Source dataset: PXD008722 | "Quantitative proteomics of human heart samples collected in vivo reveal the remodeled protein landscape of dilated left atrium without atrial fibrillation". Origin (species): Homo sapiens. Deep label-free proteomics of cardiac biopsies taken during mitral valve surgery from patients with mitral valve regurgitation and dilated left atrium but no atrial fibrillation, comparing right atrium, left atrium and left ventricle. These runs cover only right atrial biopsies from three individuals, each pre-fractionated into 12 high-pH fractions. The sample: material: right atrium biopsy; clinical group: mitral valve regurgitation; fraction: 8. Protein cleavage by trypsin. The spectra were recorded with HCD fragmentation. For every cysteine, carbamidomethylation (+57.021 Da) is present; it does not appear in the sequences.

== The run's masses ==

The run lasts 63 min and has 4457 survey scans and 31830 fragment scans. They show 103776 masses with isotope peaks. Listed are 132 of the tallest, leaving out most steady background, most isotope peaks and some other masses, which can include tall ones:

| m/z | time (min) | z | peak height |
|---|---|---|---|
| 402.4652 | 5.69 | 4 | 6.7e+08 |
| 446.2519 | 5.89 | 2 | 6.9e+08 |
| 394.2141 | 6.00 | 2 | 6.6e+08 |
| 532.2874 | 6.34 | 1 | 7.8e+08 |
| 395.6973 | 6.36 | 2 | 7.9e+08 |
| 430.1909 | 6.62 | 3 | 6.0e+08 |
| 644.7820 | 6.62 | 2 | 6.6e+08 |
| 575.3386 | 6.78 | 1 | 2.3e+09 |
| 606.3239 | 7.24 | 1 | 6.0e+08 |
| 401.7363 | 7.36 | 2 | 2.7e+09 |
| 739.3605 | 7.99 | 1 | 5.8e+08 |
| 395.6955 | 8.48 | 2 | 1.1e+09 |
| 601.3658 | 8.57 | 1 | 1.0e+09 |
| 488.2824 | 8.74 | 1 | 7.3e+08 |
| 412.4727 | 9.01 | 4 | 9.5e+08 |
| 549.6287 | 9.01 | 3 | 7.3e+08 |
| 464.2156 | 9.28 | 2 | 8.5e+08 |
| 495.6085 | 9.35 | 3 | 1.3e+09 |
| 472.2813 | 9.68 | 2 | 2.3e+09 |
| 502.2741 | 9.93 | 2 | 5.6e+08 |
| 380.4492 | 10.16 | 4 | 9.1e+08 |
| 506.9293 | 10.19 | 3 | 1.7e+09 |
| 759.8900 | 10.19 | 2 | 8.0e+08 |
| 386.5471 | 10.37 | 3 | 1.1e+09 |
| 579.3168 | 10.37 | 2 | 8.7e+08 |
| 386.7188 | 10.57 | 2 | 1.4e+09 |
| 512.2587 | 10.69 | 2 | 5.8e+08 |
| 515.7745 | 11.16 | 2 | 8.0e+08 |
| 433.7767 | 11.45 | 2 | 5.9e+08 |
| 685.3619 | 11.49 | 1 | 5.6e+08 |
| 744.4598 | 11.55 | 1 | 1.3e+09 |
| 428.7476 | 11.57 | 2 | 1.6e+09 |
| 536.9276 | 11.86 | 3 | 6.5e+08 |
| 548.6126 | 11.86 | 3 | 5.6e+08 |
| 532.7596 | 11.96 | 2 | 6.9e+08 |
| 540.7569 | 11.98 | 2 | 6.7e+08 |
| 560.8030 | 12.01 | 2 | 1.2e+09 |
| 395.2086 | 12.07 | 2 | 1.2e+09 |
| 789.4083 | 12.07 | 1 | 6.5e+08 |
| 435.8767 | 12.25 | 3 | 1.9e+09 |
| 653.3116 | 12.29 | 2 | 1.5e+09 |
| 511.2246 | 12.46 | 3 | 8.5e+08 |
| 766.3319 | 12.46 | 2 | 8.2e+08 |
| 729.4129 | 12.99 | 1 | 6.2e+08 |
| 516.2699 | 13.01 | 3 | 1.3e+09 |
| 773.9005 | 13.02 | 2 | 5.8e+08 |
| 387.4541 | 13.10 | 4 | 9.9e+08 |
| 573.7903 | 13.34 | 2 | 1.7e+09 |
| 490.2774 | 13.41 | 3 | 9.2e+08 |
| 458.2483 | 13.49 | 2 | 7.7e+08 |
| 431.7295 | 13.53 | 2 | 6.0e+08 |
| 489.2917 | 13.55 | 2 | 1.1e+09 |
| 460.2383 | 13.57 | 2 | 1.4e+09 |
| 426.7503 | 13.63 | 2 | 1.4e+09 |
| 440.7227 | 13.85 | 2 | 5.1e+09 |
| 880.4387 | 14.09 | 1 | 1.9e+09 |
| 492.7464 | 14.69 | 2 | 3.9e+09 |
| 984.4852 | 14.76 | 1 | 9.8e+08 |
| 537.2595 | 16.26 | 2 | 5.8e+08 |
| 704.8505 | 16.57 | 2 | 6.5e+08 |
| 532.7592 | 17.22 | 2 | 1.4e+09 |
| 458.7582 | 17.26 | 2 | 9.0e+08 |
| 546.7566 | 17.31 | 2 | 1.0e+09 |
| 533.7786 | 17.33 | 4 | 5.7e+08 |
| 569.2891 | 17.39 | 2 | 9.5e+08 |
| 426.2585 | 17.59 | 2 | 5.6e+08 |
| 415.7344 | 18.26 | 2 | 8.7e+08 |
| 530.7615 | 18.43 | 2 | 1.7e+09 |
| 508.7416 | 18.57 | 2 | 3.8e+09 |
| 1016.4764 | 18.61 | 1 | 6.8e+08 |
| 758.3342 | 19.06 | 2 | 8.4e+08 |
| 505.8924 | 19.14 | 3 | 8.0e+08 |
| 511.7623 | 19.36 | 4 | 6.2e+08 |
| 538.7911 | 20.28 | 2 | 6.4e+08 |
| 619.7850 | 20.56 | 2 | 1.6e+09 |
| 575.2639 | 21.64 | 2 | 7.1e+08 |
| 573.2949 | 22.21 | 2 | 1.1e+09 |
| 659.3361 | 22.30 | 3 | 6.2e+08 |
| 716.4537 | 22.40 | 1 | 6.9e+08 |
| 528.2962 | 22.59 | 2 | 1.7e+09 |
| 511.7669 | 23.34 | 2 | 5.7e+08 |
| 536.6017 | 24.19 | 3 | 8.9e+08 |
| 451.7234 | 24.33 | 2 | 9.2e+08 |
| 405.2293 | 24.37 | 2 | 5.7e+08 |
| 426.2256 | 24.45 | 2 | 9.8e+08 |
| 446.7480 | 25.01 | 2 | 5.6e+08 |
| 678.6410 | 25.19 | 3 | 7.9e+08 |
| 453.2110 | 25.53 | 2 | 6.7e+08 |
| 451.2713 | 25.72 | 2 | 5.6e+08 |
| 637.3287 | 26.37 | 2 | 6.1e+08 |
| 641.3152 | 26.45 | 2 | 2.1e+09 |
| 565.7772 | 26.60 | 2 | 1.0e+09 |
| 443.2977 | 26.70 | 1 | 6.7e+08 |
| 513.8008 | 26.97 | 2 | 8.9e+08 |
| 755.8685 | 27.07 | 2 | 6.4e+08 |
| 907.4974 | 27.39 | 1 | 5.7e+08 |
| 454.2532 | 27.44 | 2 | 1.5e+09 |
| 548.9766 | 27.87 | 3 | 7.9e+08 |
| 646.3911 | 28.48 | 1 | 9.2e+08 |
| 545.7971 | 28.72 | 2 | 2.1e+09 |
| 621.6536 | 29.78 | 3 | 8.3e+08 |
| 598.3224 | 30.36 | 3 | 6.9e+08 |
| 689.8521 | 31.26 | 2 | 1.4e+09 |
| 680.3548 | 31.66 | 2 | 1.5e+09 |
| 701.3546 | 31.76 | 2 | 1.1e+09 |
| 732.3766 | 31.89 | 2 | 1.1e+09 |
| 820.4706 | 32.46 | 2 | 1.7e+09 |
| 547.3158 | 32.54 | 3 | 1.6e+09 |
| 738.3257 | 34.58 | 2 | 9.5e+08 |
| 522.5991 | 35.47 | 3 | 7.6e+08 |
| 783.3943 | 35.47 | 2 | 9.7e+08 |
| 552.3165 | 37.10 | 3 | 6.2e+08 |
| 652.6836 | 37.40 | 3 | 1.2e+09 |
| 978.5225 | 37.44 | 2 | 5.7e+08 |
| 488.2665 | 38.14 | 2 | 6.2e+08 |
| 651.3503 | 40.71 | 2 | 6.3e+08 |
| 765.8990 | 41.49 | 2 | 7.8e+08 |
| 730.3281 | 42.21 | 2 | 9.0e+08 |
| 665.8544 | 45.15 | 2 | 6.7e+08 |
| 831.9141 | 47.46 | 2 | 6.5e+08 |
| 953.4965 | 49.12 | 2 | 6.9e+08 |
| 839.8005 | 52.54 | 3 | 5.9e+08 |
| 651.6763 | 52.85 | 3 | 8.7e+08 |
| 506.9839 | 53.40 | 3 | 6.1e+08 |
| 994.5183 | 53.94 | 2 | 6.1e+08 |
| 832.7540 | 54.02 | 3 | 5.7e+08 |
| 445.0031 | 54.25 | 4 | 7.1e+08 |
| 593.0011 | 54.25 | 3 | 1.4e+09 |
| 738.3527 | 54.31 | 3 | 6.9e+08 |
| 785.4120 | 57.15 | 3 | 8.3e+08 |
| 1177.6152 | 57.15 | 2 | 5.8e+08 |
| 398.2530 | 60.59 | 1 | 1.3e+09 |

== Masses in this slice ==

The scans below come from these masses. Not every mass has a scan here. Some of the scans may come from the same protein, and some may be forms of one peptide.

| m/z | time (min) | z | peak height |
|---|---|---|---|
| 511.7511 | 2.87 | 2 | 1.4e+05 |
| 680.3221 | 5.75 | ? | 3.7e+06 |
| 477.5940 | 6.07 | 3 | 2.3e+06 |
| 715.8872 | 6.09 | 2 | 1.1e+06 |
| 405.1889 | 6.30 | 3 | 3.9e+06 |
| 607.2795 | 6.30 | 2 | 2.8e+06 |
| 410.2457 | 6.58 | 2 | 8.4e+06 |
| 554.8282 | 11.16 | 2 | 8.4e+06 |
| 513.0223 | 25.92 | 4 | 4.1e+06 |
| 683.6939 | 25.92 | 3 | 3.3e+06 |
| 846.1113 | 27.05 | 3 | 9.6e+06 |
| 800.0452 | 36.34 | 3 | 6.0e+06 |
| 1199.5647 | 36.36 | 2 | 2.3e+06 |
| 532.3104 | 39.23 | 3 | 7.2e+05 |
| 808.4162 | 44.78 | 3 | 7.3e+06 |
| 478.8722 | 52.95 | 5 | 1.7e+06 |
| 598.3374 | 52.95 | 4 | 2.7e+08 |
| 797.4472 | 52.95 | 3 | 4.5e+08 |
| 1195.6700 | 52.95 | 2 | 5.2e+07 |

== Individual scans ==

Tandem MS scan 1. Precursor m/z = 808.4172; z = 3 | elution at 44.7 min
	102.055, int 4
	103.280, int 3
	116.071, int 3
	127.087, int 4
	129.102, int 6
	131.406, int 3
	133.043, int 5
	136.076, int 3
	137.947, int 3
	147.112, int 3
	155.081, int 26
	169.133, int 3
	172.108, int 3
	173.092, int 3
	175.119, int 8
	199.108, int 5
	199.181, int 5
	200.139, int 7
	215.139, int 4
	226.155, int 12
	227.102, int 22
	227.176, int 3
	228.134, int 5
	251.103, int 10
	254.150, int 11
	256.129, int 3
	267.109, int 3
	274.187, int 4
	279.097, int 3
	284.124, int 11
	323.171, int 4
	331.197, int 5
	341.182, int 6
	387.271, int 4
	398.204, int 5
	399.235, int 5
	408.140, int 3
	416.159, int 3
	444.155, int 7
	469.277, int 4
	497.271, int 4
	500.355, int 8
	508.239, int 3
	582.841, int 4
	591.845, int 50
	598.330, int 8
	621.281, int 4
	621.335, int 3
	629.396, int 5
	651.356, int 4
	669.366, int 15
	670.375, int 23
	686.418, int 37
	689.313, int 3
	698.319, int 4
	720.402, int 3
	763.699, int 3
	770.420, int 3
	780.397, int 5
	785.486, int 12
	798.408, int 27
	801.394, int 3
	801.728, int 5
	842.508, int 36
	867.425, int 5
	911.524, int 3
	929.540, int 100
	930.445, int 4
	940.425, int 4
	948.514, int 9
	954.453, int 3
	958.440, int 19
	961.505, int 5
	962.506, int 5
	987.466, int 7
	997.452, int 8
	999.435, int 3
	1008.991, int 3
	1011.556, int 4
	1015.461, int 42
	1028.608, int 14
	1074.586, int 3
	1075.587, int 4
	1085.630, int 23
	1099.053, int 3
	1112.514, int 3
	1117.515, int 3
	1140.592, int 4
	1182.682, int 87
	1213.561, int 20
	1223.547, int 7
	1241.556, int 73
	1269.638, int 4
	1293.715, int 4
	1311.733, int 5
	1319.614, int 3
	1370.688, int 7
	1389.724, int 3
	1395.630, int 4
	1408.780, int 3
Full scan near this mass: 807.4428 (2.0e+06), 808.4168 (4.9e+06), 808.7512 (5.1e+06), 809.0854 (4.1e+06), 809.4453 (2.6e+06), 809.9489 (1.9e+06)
Fragment annotation: 102.055 -> a1 | 127.087 -> int GP-CO | 133.043 -> Imm-C(cam) | 155.081 -> int GP | 175.119 -> y1 | 199.108 -> int PE-CO | 199.181 -> int LI-CO | 215.139 -> a2 | 227.102 -> int PE | 227.176 -> int LI | 254.150 -> int PGV | 274.187 -> y2 | 284.124 -> int GPE | 341.182 -> int PGVS | 387.271 -> y3 | 398.204 -> int PGVSG | 399.235 -> b3 | 444.155 -> int ECGP | 497.271 -> int PGVSGV | 500.355 -> y4 | 508.239 -> b9²⁺ | 582.841 -> y12-H2O²⁺ | 591.845 -> y12²⁺ | 598.330 -> b5 | 621.281 -> b11²⁺ | 629.396 -> y5 | 651.356 -> b6-H2O | 669.366 -> b6 | 686.418 -> y6 | 689.313 -> b13-H2O²⁺ | 698.319 -> b13²⁺ | 770.420 -> a7 | 780.397 -> b7-H2O | 785.486 -> y7 | 798.408 -> b7 | 842.508 -> y8 | 911.524 -> y9-H2O | 929.540 -> y9 | 930.445 -> a8 | 940.425 -> b8-H2O | 958.440 -> b8 | 987.466 -> a9 | 997.452 -> b9-H2O | 1015.461 -> b9 | 1028.608 -> y10 | 1085.630 -> y11 | 1112.514 -> b10 | 1182.682 -> y12 | 1213.561 -> a11 | 1223.547 -> b11-H2O | 1241.556 -> b11 | 1293.715 -> y13-H2O | 1311.733 -> y13 | 1395.630 -> b13 | 1408.780 -> y14
Sequence: ELRQAAECGPEPGVSGVGELIVR
Chance of being right: 0.99
Protein: Retinol dehydrogenase 14 (RDH14, Q9HBH5)

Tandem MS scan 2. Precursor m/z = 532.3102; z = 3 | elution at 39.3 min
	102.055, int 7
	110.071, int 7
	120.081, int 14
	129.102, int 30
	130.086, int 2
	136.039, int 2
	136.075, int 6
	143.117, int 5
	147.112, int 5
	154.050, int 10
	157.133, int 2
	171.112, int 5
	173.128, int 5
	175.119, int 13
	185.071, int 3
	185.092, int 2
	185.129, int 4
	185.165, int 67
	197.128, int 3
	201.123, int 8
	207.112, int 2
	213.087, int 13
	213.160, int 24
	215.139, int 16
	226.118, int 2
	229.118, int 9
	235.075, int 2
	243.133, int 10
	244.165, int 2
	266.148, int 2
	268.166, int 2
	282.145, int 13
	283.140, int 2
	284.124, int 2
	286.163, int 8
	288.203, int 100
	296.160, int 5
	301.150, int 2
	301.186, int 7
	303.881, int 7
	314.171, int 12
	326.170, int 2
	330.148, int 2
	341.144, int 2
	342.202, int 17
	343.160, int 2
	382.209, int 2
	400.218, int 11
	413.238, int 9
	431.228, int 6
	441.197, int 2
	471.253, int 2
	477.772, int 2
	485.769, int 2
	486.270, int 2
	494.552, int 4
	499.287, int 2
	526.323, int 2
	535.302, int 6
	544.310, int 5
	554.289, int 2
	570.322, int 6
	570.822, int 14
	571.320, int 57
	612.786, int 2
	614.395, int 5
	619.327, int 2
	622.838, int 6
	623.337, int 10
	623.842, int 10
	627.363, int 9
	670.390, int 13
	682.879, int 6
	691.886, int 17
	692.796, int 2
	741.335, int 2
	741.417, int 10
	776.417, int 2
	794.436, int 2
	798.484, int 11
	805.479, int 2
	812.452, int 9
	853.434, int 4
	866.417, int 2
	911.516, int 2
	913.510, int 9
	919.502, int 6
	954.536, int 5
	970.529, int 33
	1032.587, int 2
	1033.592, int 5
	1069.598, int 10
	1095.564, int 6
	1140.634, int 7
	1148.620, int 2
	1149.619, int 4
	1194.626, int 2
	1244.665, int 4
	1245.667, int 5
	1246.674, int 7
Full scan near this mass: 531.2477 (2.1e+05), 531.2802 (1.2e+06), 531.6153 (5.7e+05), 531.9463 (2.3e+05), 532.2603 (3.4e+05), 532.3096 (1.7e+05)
Fragment annotation: 102.055 -> Imm-E | 143.117 -> int AV-CO | 157.133 -> int IA-CO | 171.112 -> int AV | 175.119 -> y1 | 185.129 -> int IA | 185.165 -> a2 | 197.128 -> int VP | 201.123 -> int VE-CO | 213.160 -> b2 | 215.139 -> int EI-CO | 229.118 -> int VE | 243.133 -> int EI | 268.166 -> int VPA | 284.124 -> int PAD | 286.163 -> y5²⁺ | 288.203 -> y2 | 296.160 -> int EIA-H2O | 301.150 -> int GDK | 314.171 -> int EIA | 342.202 -> b3 | 343.160 -> int AVGD | 400.218 -> int VGDK | 413.238 -> int VEIA | 485.769 -> y9²⁺ | 526.323 -> b5 | 535.302 -> y10²⁺ | 554.289 -> y5-NH3 | 570.822 -> y11²⁺ | 571.320 -> y5 | 627.363 -> y12²⁺ | 670.390 -> y6 | 682.879 -> y13-H2O²⁺ | 691.886 -> y13²⁺ | 741.417 -> y14²⁺ | 798.484 -> y7 | 913.510 -> y8 | 970.529 -> y9 | 1069.598 -> y10 | 1140.634 -> y11
Sequence: IVEIAVGDKVPADIR
Chance of being right: 0.99
Protein: Sarcoplasmic/endoplasmic reticulum calcium ATPase 2 (ATP2A2, P16615)

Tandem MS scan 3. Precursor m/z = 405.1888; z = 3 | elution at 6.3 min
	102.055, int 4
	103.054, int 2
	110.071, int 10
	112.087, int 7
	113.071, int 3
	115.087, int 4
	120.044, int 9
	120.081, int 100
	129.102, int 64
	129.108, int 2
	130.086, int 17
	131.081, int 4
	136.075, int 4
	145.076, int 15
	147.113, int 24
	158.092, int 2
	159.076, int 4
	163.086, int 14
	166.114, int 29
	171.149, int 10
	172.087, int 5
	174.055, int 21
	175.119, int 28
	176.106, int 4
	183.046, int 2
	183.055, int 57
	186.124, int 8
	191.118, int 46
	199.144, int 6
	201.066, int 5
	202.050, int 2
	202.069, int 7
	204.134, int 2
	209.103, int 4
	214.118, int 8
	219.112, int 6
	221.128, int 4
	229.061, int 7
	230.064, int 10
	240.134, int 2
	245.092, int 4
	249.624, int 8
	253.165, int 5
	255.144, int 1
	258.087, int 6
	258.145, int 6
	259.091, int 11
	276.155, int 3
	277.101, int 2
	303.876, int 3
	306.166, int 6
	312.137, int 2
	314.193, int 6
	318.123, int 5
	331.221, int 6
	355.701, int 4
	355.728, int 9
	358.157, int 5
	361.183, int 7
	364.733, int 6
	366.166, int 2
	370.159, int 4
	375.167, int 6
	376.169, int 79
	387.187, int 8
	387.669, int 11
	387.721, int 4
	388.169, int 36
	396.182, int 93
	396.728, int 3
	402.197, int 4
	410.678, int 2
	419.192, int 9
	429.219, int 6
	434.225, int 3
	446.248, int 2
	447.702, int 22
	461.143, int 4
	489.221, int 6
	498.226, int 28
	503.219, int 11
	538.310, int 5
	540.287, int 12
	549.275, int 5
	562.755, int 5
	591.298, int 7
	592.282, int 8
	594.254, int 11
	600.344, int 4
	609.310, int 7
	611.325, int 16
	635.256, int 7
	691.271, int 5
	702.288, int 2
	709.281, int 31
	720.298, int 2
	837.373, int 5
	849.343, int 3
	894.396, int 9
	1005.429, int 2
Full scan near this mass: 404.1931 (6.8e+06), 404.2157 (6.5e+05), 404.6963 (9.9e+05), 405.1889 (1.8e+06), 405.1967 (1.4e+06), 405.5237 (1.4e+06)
Fragment annotation: 102.055 -> Imm-E | 120.081 -> Imm-F | 129.102 -> y1-H2O | 130.086 -> y1-NH3 | 147.113 -> y1 | 191.118 -> a2 | 209.103 -> y4-NH3²⁺ | 219.112 -> b2 | 258.145 -> y2-H2O | 276.155 -> y2 | 402.197 -> int TGKD | 410.678 -> y7-NH3²⁺ | 419.192 -> y7²⁺ | 434.225 -> y4 | 447.702 -> y8²⁺ | 489.221 -> y9-H2O²⁺ | 498.226 -> y9²⁺ | 562.755 -> y10-H2O²⁺ | 594.254 -> y5 | 691.271 -> y6-H2O | 709.281 -> y6 | 894.396 -> y8
Sequence: AFTGKDCGTEK
Chance of being right: 0.99
Protein: Hepatocyte growth factor activator serine protease (HGFAC, Q04756)

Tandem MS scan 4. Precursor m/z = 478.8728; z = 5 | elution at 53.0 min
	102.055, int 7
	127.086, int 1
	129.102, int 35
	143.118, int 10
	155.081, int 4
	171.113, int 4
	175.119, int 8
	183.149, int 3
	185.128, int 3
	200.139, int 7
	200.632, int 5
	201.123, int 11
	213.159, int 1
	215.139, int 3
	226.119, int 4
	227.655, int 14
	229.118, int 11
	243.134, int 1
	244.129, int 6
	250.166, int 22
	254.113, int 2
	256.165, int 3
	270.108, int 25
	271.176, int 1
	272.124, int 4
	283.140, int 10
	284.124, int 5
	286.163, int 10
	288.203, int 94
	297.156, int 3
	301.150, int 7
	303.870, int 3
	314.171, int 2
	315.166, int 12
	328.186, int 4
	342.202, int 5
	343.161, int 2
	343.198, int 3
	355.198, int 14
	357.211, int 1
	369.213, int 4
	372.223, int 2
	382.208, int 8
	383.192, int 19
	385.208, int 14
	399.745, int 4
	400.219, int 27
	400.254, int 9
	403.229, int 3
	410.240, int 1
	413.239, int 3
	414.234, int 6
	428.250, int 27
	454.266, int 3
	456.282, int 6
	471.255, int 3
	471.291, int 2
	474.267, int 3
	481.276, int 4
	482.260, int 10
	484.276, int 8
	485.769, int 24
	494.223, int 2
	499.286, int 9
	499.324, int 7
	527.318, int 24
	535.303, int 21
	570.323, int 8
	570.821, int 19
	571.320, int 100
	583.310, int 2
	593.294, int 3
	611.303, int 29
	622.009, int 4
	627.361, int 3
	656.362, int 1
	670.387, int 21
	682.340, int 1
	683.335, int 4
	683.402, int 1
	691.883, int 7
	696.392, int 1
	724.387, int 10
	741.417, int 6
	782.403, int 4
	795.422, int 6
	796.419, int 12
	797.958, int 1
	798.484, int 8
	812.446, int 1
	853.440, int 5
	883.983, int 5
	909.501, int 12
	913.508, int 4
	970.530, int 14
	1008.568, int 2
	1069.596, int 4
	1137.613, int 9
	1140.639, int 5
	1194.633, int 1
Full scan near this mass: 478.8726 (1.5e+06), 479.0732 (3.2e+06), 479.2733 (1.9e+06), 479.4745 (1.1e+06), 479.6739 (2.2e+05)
Against scan 2, this peptide measures about 795.42 Da heavier. The peaks in common include that scan's y9²⁺, y10, y10²⁺, y11, y11²⁺, y12²⁺, y13²⁺ and y14²⁺. Moved by the same mass: that scan's b2 to 1008.568 (b10 here), b3 to 1137.613 (b11 here).
Fragment annotation: 102.055 -> Imm-E | 127.086 -> int PG-CO | 143.118 -> int AV-CO | 155.081 -> int PG | 171.113 -> int AV | 175.119 -> y1 | 185.128 -> int IA | 200.139 -> b2 | 201.123 -> int DI-CO | 213.159 -> int IV | 215.139 -> int EI-CO | 229.118 -> int DI | 243.134 -> int EI | 244.129 -> int KD | 270.108 -> int PGD | 271.176 -> y2-NH3 | 272.124 -> int VGD | 284.124 -> int PAD | 286.163 -> y5²⁺ | 288.203 -> y2 | 297.156 -> b3-H2O | 301.150 -> int GDK | 314.171 -> int EIA | 315.166 -> b3 | 328.186 -> int DIV | 342.202 -> int IVE | 343.161 -> int AVGD | 343.198 -> int DKV | 357.211 -> int KDI | 383.192 -> int PGDI | 385.208 -> int GDIV | 399.745 -> y7²⁺ | 400.219 -> int VGDK | 400.254 -> a4 | 403.229 -> y3 | 410.240 -> b4-H2O | 413.239 -> int VEIA | 428.250 -> b4 | 456.282 -> int KDIV | 474.267 -> y4 | 482.260 -> int PGDIV | 485.769 -> y9²⁺ | 499.324 -> a5 | 527.318 -> b5 | 535.303 -> y10²⁺ | 570.821 -> y11²⁺ | 571.320 -> y5 | 611.303 -> int PGDIVE | 622.009 -> y18³⁺ | 627.361 -> y12²⁺ | 670.387 -> y6 | 691.883 -> y13²⁺ | 741.417 -> y14²⁺ | 796.419 -> b8 | 797.958 -> y15²⁺ | 798.484 -> y7 | 883.983 -> y17²⁺ | 909.501 -> b9 | 913.508 -> y8 | 970.530 -> y9 | 1008.568 -> b10 | 1069.596 -> y10 | 1137.613 -> b11 | 1140.639 -> y11
Sequence: AKDIVPGDIVEIAVGDKVPADIR
Chance of being right: 0.99
Protein: Sarcoplasmic/endoplasmic reticulum calcium ATPase 2 (ATP2A2, P16615)

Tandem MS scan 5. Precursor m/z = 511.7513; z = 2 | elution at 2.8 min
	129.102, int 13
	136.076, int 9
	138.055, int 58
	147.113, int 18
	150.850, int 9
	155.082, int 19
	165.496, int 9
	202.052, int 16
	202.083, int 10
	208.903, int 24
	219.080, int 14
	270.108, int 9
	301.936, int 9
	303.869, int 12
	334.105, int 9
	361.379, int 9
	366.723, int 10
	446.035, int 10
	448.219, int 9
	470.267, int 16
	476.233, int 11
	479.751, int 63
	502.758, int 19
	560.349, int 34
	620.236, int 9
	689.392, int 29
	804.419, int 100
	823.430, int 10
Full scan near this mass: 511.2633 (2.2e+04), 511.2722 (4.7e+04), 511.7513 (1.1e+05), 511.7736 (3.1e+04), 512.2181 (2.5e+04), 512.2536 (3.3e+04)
Fragment annotation: 129.102 -> y1-H2O | 147.113 -> y1 | 155.082 -> b2-CH4SO | 219.080 -> b2 | 270.108 -> b3-CH4SO | 334.105 -> b3 | 476.233 -> y8²⁺ | 479.751 -> p-CH4SO²⁺ | 560.349 -> y5 | 689.392 -> y6 | 804.419 -> y7
Sequence: AM(+15.99)DESVARK
Chance of being right: 0.99
Protein: Retinol dehydrogenase 14 (RDH14, Q9HBH5)

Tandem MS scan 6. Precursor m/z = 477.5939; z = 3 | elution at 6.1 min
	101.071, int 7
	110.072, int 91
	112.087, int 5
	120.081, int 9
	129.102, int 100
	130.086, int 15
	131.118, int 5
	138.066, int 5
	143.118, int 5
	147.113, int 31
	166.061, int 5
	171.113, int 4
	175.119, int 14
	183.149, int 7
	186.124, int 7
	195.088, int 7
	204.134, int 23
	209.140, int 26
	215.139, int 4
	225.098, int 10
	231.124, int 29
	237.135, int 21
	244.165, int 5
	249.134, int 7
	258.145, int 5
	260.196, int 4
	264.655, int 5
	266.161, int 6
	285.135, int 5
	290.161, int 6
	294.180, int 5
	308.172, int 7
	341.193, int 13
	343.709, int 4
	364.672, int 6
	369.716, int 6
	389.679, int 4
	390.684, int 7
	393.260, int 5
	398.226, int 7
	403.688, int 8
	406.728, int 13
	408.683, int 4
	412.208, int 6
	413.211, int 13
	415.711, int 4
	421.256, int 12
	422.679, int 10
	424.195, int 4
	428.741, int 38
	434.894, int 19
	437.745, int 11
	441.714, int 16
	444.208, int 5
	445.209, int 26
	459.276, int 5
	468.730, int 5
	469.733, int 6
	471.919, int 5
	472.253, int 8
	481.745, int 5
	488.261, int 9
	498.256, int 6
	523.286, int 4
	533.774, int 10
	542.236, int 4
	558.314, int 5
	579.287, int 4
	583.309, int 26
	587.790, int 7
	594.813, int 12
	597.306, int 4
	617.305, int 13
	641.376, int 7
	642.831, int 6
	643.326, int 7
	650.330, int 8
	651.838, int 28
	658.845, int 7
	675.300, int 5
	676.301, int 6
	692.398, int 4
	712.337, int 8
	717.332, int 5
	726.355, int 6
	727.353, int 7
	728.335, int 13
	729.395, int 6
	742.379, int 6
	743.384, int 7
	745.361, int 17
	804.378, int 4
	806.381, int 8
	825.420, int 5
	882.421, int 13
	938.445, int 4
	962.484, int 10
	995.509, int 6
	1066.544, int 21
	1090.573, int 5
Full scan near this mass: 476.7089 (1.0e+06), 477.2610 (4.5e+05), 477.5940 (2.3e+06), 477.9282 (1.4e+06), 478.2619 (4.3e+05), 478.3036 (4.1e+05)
Fragment annotation: 101.071 -> Imm-Q | 110.072 -> Imm-H | 120.081 -> Imm-F | 129.102 -> y1-H2O | 130.086 -> y1-NH3 | 147.113 -> y1 | 186.124 -> y2-H2O | 204.134 -> y2 | 249.134 -> b2-NH3 | 266.161 -> b2 | 308.172 -> int HVA | 341.193 -> y3 | 343.709 -> b6²⁺ | 364.672 -> y6-NH3²⁺ | 421.256 -> int HVAL | 434.894 -> y11³⁺ | 441.714 -> y7²⁺ | 471.919 -> p-NH3³⁺ | 472.253 -> p-NH3³⁺+i | 488.261 -> y4 | 498.256 -> y8²⁺ | 533.774 -> y9²⁺ | 542.236 -> int HQEF | 583.309 -> y10²⁺ | 617.305 -> y5 | 642.831 -> b11²⁺ | 643.326 -> y11-NH3²⁺ | 651.838 -> y11²⁺ | 727.353 -> y6-H2O | 728.335 -> y6-NH3 | 745.361 -> y6 | 882.421 -> y7 | 995.509 -> y8 | 1066.544 -> y9 | 1090.573 -> b9
Sequence: KHVALHQEFHGK
Chance of being right: 0.99
Protein: Protein FMC1 homolog (FMC1, Q96HJ9)

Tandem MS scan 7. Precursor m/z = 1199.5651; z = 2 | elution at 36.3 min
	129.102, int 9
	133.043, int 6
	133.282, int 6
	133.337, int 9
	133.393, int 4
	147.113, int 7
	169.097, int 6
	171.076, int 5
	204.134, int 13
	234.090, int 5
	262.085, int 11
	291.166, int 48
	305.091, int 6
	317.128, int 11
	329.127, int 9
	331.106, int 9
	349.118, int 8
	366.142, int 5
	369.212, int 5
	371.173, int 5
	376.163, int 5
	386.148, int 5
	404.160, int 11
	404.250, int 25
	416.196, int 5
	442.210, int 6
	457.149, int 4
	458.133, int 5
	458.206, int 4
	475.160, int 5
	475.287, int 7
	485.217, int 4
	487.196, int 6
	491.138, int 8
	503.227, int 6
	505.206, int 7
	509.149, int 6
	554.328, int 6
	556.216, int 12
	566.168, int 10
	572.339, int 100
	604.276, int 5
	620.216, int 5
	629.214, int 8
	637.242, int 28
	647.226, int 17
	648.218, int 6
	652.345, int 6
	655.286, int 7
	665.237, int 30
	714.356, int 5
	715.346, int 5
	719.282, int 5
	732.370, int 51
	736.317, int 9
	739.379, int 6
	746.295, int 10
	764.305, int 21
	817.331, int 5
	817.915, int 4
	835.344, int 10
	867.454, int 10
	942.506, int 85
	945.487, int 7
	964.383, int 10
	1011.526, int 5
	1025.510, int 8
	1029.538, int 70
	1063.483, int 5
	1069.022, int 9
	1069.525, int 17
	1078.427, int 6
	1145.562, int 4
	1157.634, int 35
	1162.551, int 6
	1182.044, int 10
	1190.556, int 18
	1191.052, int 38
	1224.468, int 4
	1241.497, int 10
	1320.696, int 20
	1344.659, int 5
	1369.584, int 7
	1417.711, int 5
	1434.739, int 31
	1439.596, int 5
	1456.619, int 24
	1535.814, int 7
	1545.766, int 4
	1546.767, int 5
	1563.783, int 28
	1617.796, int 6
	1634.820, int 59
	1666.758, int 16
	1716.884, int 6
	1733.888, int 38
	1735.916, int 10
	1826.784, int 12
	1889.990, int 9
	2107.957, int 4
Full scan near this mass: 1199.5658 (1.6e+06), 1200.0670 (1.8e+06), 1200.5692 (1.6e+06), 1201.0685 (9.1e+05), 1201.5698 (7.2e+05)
Fragment annotation: 129.102 -> y1-H2O | 133.043 -> a1 | 147.113 -> y1 | 169.097 -> int PA | 204.134 -> y2 | 234.090 -> a2 | 262.085 -> b2 | 291.166 -> y3 | 305.091 -> int SCG | 317.128 -> int CGV | 329.127 -> int CPA | 331.106 -> b3-H2O | 349.118 -> b3 | 369.212 -> int PALS | 371.173 -> int PIC | 404.160 -> int SCGV | 404.250 -> y4 | 416.196 -> int CGVV | 442.210 -> int ICPA | 458.206 -> int SPIC | 475.287 -> y5 | 491.138 -> b4-H2O | 509.149 -> b4 | 554.328 -> y6-H2O | 566.168 -> b5 | 572.339 -> y6 | 637.242 -> a6 | 647.226 -> b6-H2O | 652.345 -> y12-NH3²⁺ | 665.237 -> b6 | 714.356 -> y7-H2O | 715.346 -> y7-NH3 | 732.370 -> y7 | 746.295 -> b7-H2O | 764.305 -> b7 | 817.331 -> b8-H2O | 817.915 -> y15²⁺ | 835.344 -> b8 | 867.454 -> y16²⁺ | 942.506 -> y9 | 945.487 -> y18²⁺ | 964.383 -> b9 | 1011.526 -> y10-H2O | 1025.510 -> y19²⁺ | 1029.538 -> y10 | 1069.022 -> y20²⁺ | 1069.525 -> y20²⁺+i | 1078.427 -> b10 | 1157.634 -> y11 | 1190.556 -> p-H2O²⁺ | 1191.052 -> p-NH3²⁺ | 1224.468 -> b11-NH3 | 1241.497 -> b11 | 1320.696 -> y12 | 1369.584 -> b12 | 1417.711 -> y13-NH3 | 1434.739 -> y13 | 1439.596 -> b13-NH3 | 1456.619 -> b13 | 1545.766 -> y14-H2O | 1546.767 -> y14-NH3 | 1563.783 -> y14 | 1617.796 -> y15-NH3 | 1634.820 -> y15 | 1666.758 -> b15 | 1733.888 -> y16 | 1826.784 -> b16 | 1889.990 -> y18 | 2107.957 -> b19
Sequence: CTSCGVVAENYKSPICPALSGK
Chance of being right: 0.99
Protein: NAD-dependent protein deacylase sirtuin-5, mitochondrial (SIRT5, Q9NXA8)

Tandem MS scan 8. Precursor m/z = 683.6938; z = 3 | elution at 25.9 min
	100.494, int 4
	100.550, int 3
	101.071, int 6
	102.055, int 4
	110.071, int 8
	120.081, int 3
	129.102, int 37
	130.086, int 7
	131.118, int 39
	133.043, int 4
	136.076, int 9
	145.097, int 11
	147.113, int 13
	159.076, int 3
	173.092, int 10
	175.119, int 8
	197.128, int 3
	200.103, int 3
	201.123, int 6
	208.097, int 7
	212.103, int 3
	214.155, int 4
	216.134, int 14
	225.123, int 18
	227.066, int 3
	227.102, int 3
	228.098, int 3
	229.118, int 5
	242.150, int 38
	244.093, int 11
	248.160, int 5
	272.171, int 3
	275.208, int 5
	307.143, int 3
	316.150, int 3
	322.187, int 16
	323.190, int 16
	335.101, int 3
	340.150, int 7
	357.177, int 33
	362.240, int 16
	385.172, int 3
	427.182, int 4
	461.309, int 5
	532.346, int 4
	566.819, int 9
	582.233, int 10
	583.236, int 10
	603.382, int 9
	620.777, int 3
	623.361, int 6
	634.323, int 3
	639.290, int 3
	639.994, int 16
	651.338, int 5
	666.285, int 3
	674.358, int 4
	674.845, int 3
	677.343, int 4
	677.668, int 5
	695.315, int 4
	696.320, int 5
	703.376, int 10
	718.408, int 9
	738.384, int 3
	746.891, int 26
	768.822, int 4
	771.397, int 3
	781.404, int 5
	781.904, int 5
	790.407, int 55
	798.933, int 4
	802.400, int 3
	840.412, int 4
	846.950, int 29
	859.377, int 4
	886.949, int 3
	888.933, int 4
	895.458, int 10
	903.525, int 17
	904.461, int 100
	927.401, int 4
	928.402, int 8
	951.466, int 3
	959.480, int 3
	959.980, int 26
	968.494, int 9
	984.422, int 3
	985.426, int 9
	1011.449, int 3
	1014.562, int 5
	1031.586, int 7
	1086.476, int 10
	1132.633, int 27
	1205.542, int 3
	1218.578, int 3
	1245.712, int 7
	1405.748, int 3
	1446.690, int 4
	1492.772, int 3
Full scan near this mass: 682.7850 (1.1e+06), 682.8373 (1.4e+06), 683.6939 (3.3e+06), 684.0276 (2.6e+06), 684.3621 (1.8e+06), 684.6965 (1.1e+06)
Fragment annotation: 101.071 -> Imm-Q | 129.102 -> y1-H2O | 130.086 -> y1-NH3 | 133.043 -> Imm-C(cam) | 147.113 -> y1 | 201.123 -> int LS | 214.155 -> a2 | 216.134 -> int SK | 225.123 -> b2-NH3 | 229.118 -> int DL | 242.150 -> b2 | 244.093 -> int QD | 275.208 -> y2 | 316.150 -> int DLS | 335.101 -> int SSC | 340.150 -> b3-NH3 | 357.177 -> b3 | 362.240 -> y3 | 461.309 -> y4 | 532.346 -> y5 | 566.819 -> y11²⁺ | 603.382 -> y6 | 623.361 -> y12²⁺ | 703.376 -> y13²⁺ | 718.408 -> y7 | 738.384 -> y14-NH3²⁺ | 746.891 -> y14²⁺ | 781.404 -> y15-H2O²⁺ | 781.904 -> y15-H2O²⁺+i | 790.407 -> y15²⁺ | 846.950 -> y16²⁺ | 895.458 -> y17-H2O²⁺ | 903.525 -> y9 | 904.461 -> y17²⁺ | 959.480 -> y18-H2O²⁺ | 959.980 -> y18-NH3²⁺ | 968.494 -> y18²⁺ | 1014.562 -> y10-NH3 | 1031.586 -> y10 | 1132.633 -> y11 | 1245.712 -> y12 | 1405.748 -> y13 | 1446.690 -> b13 | 1492.772 -> y14
Sequence: LQDLSSCITQGKDAAVSKK
Chance of being right: 0.99
Protein: Protein PML (PML, P29590)

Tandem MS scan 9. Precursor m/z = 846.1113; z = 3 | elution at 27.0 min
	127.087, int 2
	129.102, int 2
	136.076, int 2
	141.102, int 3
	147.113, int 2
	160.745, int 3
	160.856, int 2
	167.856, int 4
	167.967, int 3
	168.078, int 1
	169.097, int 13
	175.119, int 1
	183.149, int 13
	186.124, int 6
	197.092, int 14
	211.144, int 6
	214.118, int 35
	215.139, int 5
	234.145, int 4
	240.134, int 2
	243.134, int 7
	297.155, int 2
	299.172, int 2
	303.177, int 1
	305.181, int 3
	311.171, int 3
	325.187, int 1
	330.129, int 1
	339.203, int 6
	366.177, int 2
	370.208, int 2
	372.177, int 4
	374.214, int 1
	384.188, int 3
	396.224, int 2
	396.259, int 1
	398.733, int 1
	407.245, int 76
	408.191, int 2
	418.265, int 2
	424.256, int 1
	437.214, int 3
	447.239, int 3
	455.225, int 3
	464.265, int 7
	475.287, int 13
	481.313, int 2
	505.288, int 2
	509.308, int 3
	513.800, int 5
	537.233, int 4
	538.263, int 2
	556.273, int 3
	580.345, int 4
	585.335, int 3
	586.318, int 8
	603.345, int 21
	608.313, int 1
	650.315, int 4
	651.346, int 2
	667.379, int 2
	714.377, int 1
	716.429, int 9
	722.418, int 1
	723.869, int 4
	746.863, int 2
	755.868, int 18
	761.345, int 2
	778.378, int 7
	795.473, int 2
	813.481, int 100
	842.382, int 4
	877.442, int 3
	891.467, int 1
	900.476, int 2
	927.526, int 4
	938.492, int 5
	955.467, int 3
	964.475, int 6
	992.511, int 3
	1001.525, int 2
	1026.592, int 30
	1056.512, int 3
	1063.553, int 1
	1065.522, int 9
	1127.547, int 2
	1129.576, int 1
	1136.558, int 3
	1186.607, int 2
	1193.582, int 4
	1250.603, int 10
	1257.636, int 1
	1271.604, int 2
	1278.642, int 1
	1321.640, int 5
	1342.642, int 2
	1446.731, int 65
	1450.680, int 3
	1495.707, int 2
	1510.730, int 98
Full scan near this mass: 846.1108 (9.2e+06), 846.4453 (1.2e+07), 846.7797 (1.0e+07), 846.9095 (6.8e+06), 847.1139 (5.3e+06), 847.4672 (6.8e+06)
Fragment annotation: 175.119 -> y1 | 186.124 -> a2 | 197.092 -> b2-NH3 | 214.118 -> b2 | 297.155 -> b3-H2O | 384.188 -> b4-H2O | 455.225 -> b5-H2O | 505.288 -> b10-NH3²⁺ | 513.800 -> b10²⁺ | 586.318 -> b6 | 714.377 -> b7 | 723.869 -> b14²⁺ | 1026.592 -> b10 | 1129.576 -> b21²⁺ | 1257.636 -> y11-CH4SO | 1321.640 -> y11 | 1446.731 -> b14
Sequence: VNTSALQKIAADM(+15.99)SNIIENLDTR at M+3
Chance of being right: 0.45
Protein: Phospholipase D1 (PLD1, Q13393), if the peptide is right

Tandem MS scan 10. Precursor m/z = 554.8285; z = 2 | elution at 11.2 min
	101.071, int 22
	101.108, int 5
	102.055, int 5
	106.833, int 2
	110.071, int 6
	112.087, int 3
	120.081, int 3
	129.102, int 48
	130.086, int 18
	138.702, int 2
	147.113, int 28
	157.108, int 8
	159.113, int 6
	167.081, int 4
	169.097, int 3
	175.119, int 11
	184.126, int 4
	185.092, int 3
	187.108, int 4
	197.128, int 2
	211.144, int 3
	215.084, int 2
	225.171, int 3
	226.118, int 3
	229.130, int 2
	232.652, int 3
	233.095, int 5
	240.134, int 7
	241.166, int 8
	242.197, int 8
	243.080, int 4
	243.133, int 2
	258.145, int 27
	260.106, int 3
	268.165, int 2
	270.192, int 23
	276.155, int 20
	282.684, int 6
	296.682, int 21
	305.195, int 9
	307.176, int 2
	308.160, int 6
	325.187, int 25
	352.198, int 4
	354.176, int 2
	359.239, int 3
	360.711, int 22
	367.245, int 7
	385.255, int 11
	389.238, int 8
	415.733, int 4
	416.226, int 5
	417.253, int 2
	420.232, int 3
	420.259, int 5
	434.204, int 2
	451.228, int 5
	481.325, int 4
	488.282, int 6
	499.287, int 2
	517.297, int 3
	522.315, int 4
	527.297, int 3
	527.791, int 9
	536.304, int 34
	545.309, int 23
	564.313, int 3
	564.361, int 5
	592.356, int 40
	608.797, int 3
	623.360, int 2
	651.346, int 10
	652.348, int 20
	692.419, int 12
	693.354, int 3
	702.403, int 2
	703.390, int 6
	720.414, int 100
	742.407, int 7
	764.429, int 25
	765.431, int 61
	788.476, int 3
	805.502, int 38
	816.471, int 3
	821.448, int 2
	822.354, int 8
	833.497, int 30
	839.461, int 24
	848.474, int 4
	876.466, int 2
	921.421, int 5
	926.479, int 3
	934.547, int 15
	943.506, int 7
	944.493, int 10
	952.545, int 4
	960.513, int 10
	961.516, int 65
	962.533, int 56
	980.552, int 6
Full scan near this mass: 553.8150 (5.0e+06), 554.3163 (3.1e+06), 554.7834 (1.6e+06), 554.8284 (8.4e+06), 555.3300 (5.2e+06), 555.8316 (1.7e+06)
Fragment annotation: 101.071 -> Imm-Q | 101.108 -> Imm-K | 102.055 -> Imm-E | 112.087 -> Imm-R-NH3 | 129.102 -> y1-H2O | 130.086 -> y1-NH3 | 147.113 -> y1 | 211.144 -> int LP | 226.118 -> int PQ | 232.652 -> b4²⁺ | 242.197 -> a2 | 243.133 -> int IE | 258.145 -> y2-H2O | 270.192 -> b2 | 276.155 -> y2 | 296.682 -> b5²⁺ | 352.198 -> b6-NH3²⁺ | 354.176 -> int PQQ | 360.711 -> b6²⁺ | 367.245 -> b3 | 389.238 -> y3 | 417.253 -> b7²⁺ | 420.232 -> y7²⁺ | 451.228 -> int PPQQ | 499.287 -> y4-H2O | 517.297 -> y4 | 564.313 -> int PPQQI | 564.361 -> a5 | 592.356 -> b5 | 692.419 -> a6 | 693.354 -> int PPQQIE | 702.403 -> b6-H2O | 703.390 -> b6-NH3 | 720.414 -> b6 | 742.407 -> y6 | 805.502 -> a7 | 816.471 -> b7-NH3 | 821.448 -> y7-H2O | 833.497 -> b7 | 839.461 -> y7 | 934.547 -> a8 | 952.545 -> y8 | 962.533 -> b8
Sequence: RLPPQQIEK
Chance of being right: 0.99
Protein: F-actin-capping protein subunit beta (CAPZB, P47756)

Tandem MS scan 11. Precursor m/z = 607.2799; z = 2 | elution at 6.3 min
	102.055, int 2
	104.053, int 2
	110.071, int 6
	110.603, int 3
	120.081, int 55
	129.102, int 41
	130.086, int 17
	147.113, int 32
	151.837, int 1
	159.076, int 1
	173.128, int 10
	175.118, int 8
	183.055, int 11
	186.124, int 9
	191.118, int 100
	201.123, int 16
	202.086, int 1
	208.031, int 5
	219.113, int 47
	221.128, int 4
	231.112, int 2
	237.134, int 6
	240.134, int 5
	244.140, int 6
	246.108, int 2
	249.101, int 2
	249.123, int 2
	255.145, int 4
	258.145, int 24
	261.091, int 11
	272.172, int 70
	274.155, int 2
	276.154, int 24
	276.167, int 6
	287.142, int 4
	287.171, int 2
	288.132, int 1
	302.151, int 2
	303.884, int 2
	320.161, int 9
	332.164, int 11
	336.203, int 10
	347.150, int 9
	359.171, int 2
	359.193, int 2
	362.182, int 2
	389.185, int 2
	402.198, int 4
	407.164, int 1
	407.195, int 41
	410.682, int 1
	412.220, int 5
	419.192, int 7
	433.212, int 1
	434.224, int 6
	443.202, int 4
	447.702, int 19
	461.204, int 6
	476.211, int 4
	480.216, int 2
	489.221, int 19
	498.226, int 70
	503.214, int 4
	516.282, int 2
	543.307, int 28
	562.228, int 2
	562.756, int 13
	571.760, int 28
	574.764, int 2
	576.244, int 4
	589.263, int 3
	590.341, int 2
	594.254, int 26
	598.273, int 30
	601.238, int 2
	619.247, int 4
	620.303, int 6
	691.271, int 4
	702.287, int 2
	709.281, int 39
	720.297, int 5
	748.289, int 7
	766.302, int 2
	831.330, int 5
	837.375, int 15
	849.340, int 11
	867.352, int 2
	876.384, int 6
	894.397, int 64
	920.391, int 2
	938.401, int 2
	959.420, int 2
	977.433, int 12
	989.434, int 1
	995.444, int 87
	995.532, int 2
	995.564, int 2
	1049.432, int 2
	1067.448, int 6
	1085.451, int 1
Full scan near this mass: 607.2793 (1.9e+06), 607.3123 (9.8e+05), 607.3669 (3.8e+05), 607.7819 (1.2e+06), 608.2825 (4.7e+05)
The same neutral mass as scan 3, in a different charge state and at about the same time. Shared peaks include scan 3's y2, y4, y5, y6, y7²⁺, y8, y8²⁺ and y9²⁺.
Fragment annotation: 102.055 -> Imm-E | 120.081 -> Imm-F | 129.102 -> y1-H2O | 130.086 -> y1-NH3 | 147.113 -> y1 | 159.076 -> int TG | 186.124 -> int GK | 191.118 -> a2 | 219.113 -> b2 | 221.128 -> int FT-CO | 231.112 -> int FT-H2O | 249.123 -> int FT | 258.145 -> y2-H2O | 276.154 -> y2 | 287.171 -> int TGK | 302.151 -> b3-H2O | 320.161 -> b3 | 359.171 -> b4-H2O | 359.193 -> y3-H2O | 402.198 -> int TGKD | 410.682 -> y7-NH3²⁺ | 419.192 -> y7²⁺ | 434.224 -> y4 | 447.702 -> y8²⁺ | 489.221 -> y9-H2O²⁺ | 498.226 -> y9²⁺ | 562.756 -> y10-H2O²⁺ | 571.760 -> y10²⁺ | 576.244 -> y5-H2O | 594.254 -> y5 | 598.273 -> p-H2O²⁺ | 620.303 -> b6 | 691.271 -> y6-H2O | 709.281 -> y6 | 837.375 -> y7 | 876.384 -> y8-H2O | 894.397 -> y8 | 920.391 -> b9-H2O | 938.401 -> b9 | 977.433 -> y9-H2O | 995.444 -> y9 | 1049.432 -> b10-H2O | 1067.448 -> b10
Sequence: AFTGKDCGTEK
Chance of being right: 0.99
Protein: Hepatocyte growth factor activator serine protease (HGFAC, Q04756)

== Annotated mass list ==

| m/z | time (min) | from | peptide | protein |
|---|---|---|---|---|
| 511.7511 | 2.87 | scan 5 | AM(+15.99)DESVARK | RDH14 |
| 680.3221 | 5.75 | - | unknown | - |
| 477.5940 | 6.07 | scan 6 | KHVALHQEFHGK | FMC1 |
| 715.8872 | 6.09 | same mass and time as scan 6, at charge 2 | KHVALHQEFHGK | FMC1 |
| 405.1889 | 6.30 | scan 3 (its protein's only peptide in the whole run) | AFTGKDCGTEK | HGFAC (rests on one peptide) |
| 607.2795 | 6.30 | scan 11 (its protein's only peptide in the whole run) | AFTGKDCGTEK | HGFAC (rests on one peptide) |
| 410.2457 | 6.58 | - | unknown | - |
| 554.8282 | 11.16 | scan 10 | RLPPQQIEK | CAPZB |
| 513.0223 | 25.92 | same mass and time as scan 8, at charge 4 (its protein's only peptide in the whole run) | LQDLSSCITQGKDAAVSKK | PML (rests on one peptide) |
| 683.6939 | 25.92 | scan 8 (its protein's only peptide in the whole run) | LQDLSSCITQGKDAAVSKK | PML (rests on one peptide) |
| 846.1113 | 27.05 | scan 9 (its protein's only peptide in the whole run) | VNTSALQKIAADM(+15.99)SNIIENLDTR at M+3 (only a guess) | PLD1, if the peptide is right (rests on one peptide) |
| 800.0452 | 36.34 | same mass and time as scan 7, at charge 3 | CTSCGVVAENYKSPICPALSGK | SIRT5 |
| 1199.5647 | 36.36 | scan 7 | CTSCGVVAENYKSPICPALSGK | SIRT5 |
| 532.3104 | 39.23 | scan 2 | IVEIAVGDKVPADIR | ATP2A2 |
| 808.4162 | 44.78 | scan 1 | ELRQAAECGPEPGVSGVGELIVR | RDH14 |
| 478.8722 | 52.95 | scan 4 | AKDIVPGDIVEIAVGDKVPADIR | ATP2A2 |
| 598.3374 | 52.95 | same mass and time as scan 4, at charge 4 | AKDIVPGDIVEIAVGDKVPADIR | ATP2A2 |
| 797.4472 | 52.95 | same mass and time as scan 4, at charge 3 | AKDIVPGDIVEIAVGDKVPADIR | ATP2A2 |
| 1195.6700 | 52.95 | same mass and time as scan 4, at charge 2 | AKDIVPGDIVEIAVGDKVPADIR | ATP2A2 |

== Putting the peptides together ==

- Scans 1 and 5: 2 peptides of Retinol dehydrogenase 14 (RDH14, Q9HBH5). These scans cover residues 90-112 and 315-323 of its 336 residues.
- Scans 2 and 4: 2 peptides of Sarcoplasmic/endoplasmic reticulum calcium ATPase 2 (ATP2A2, P16615). These scans cover residues 142-164 of its 1042 residues.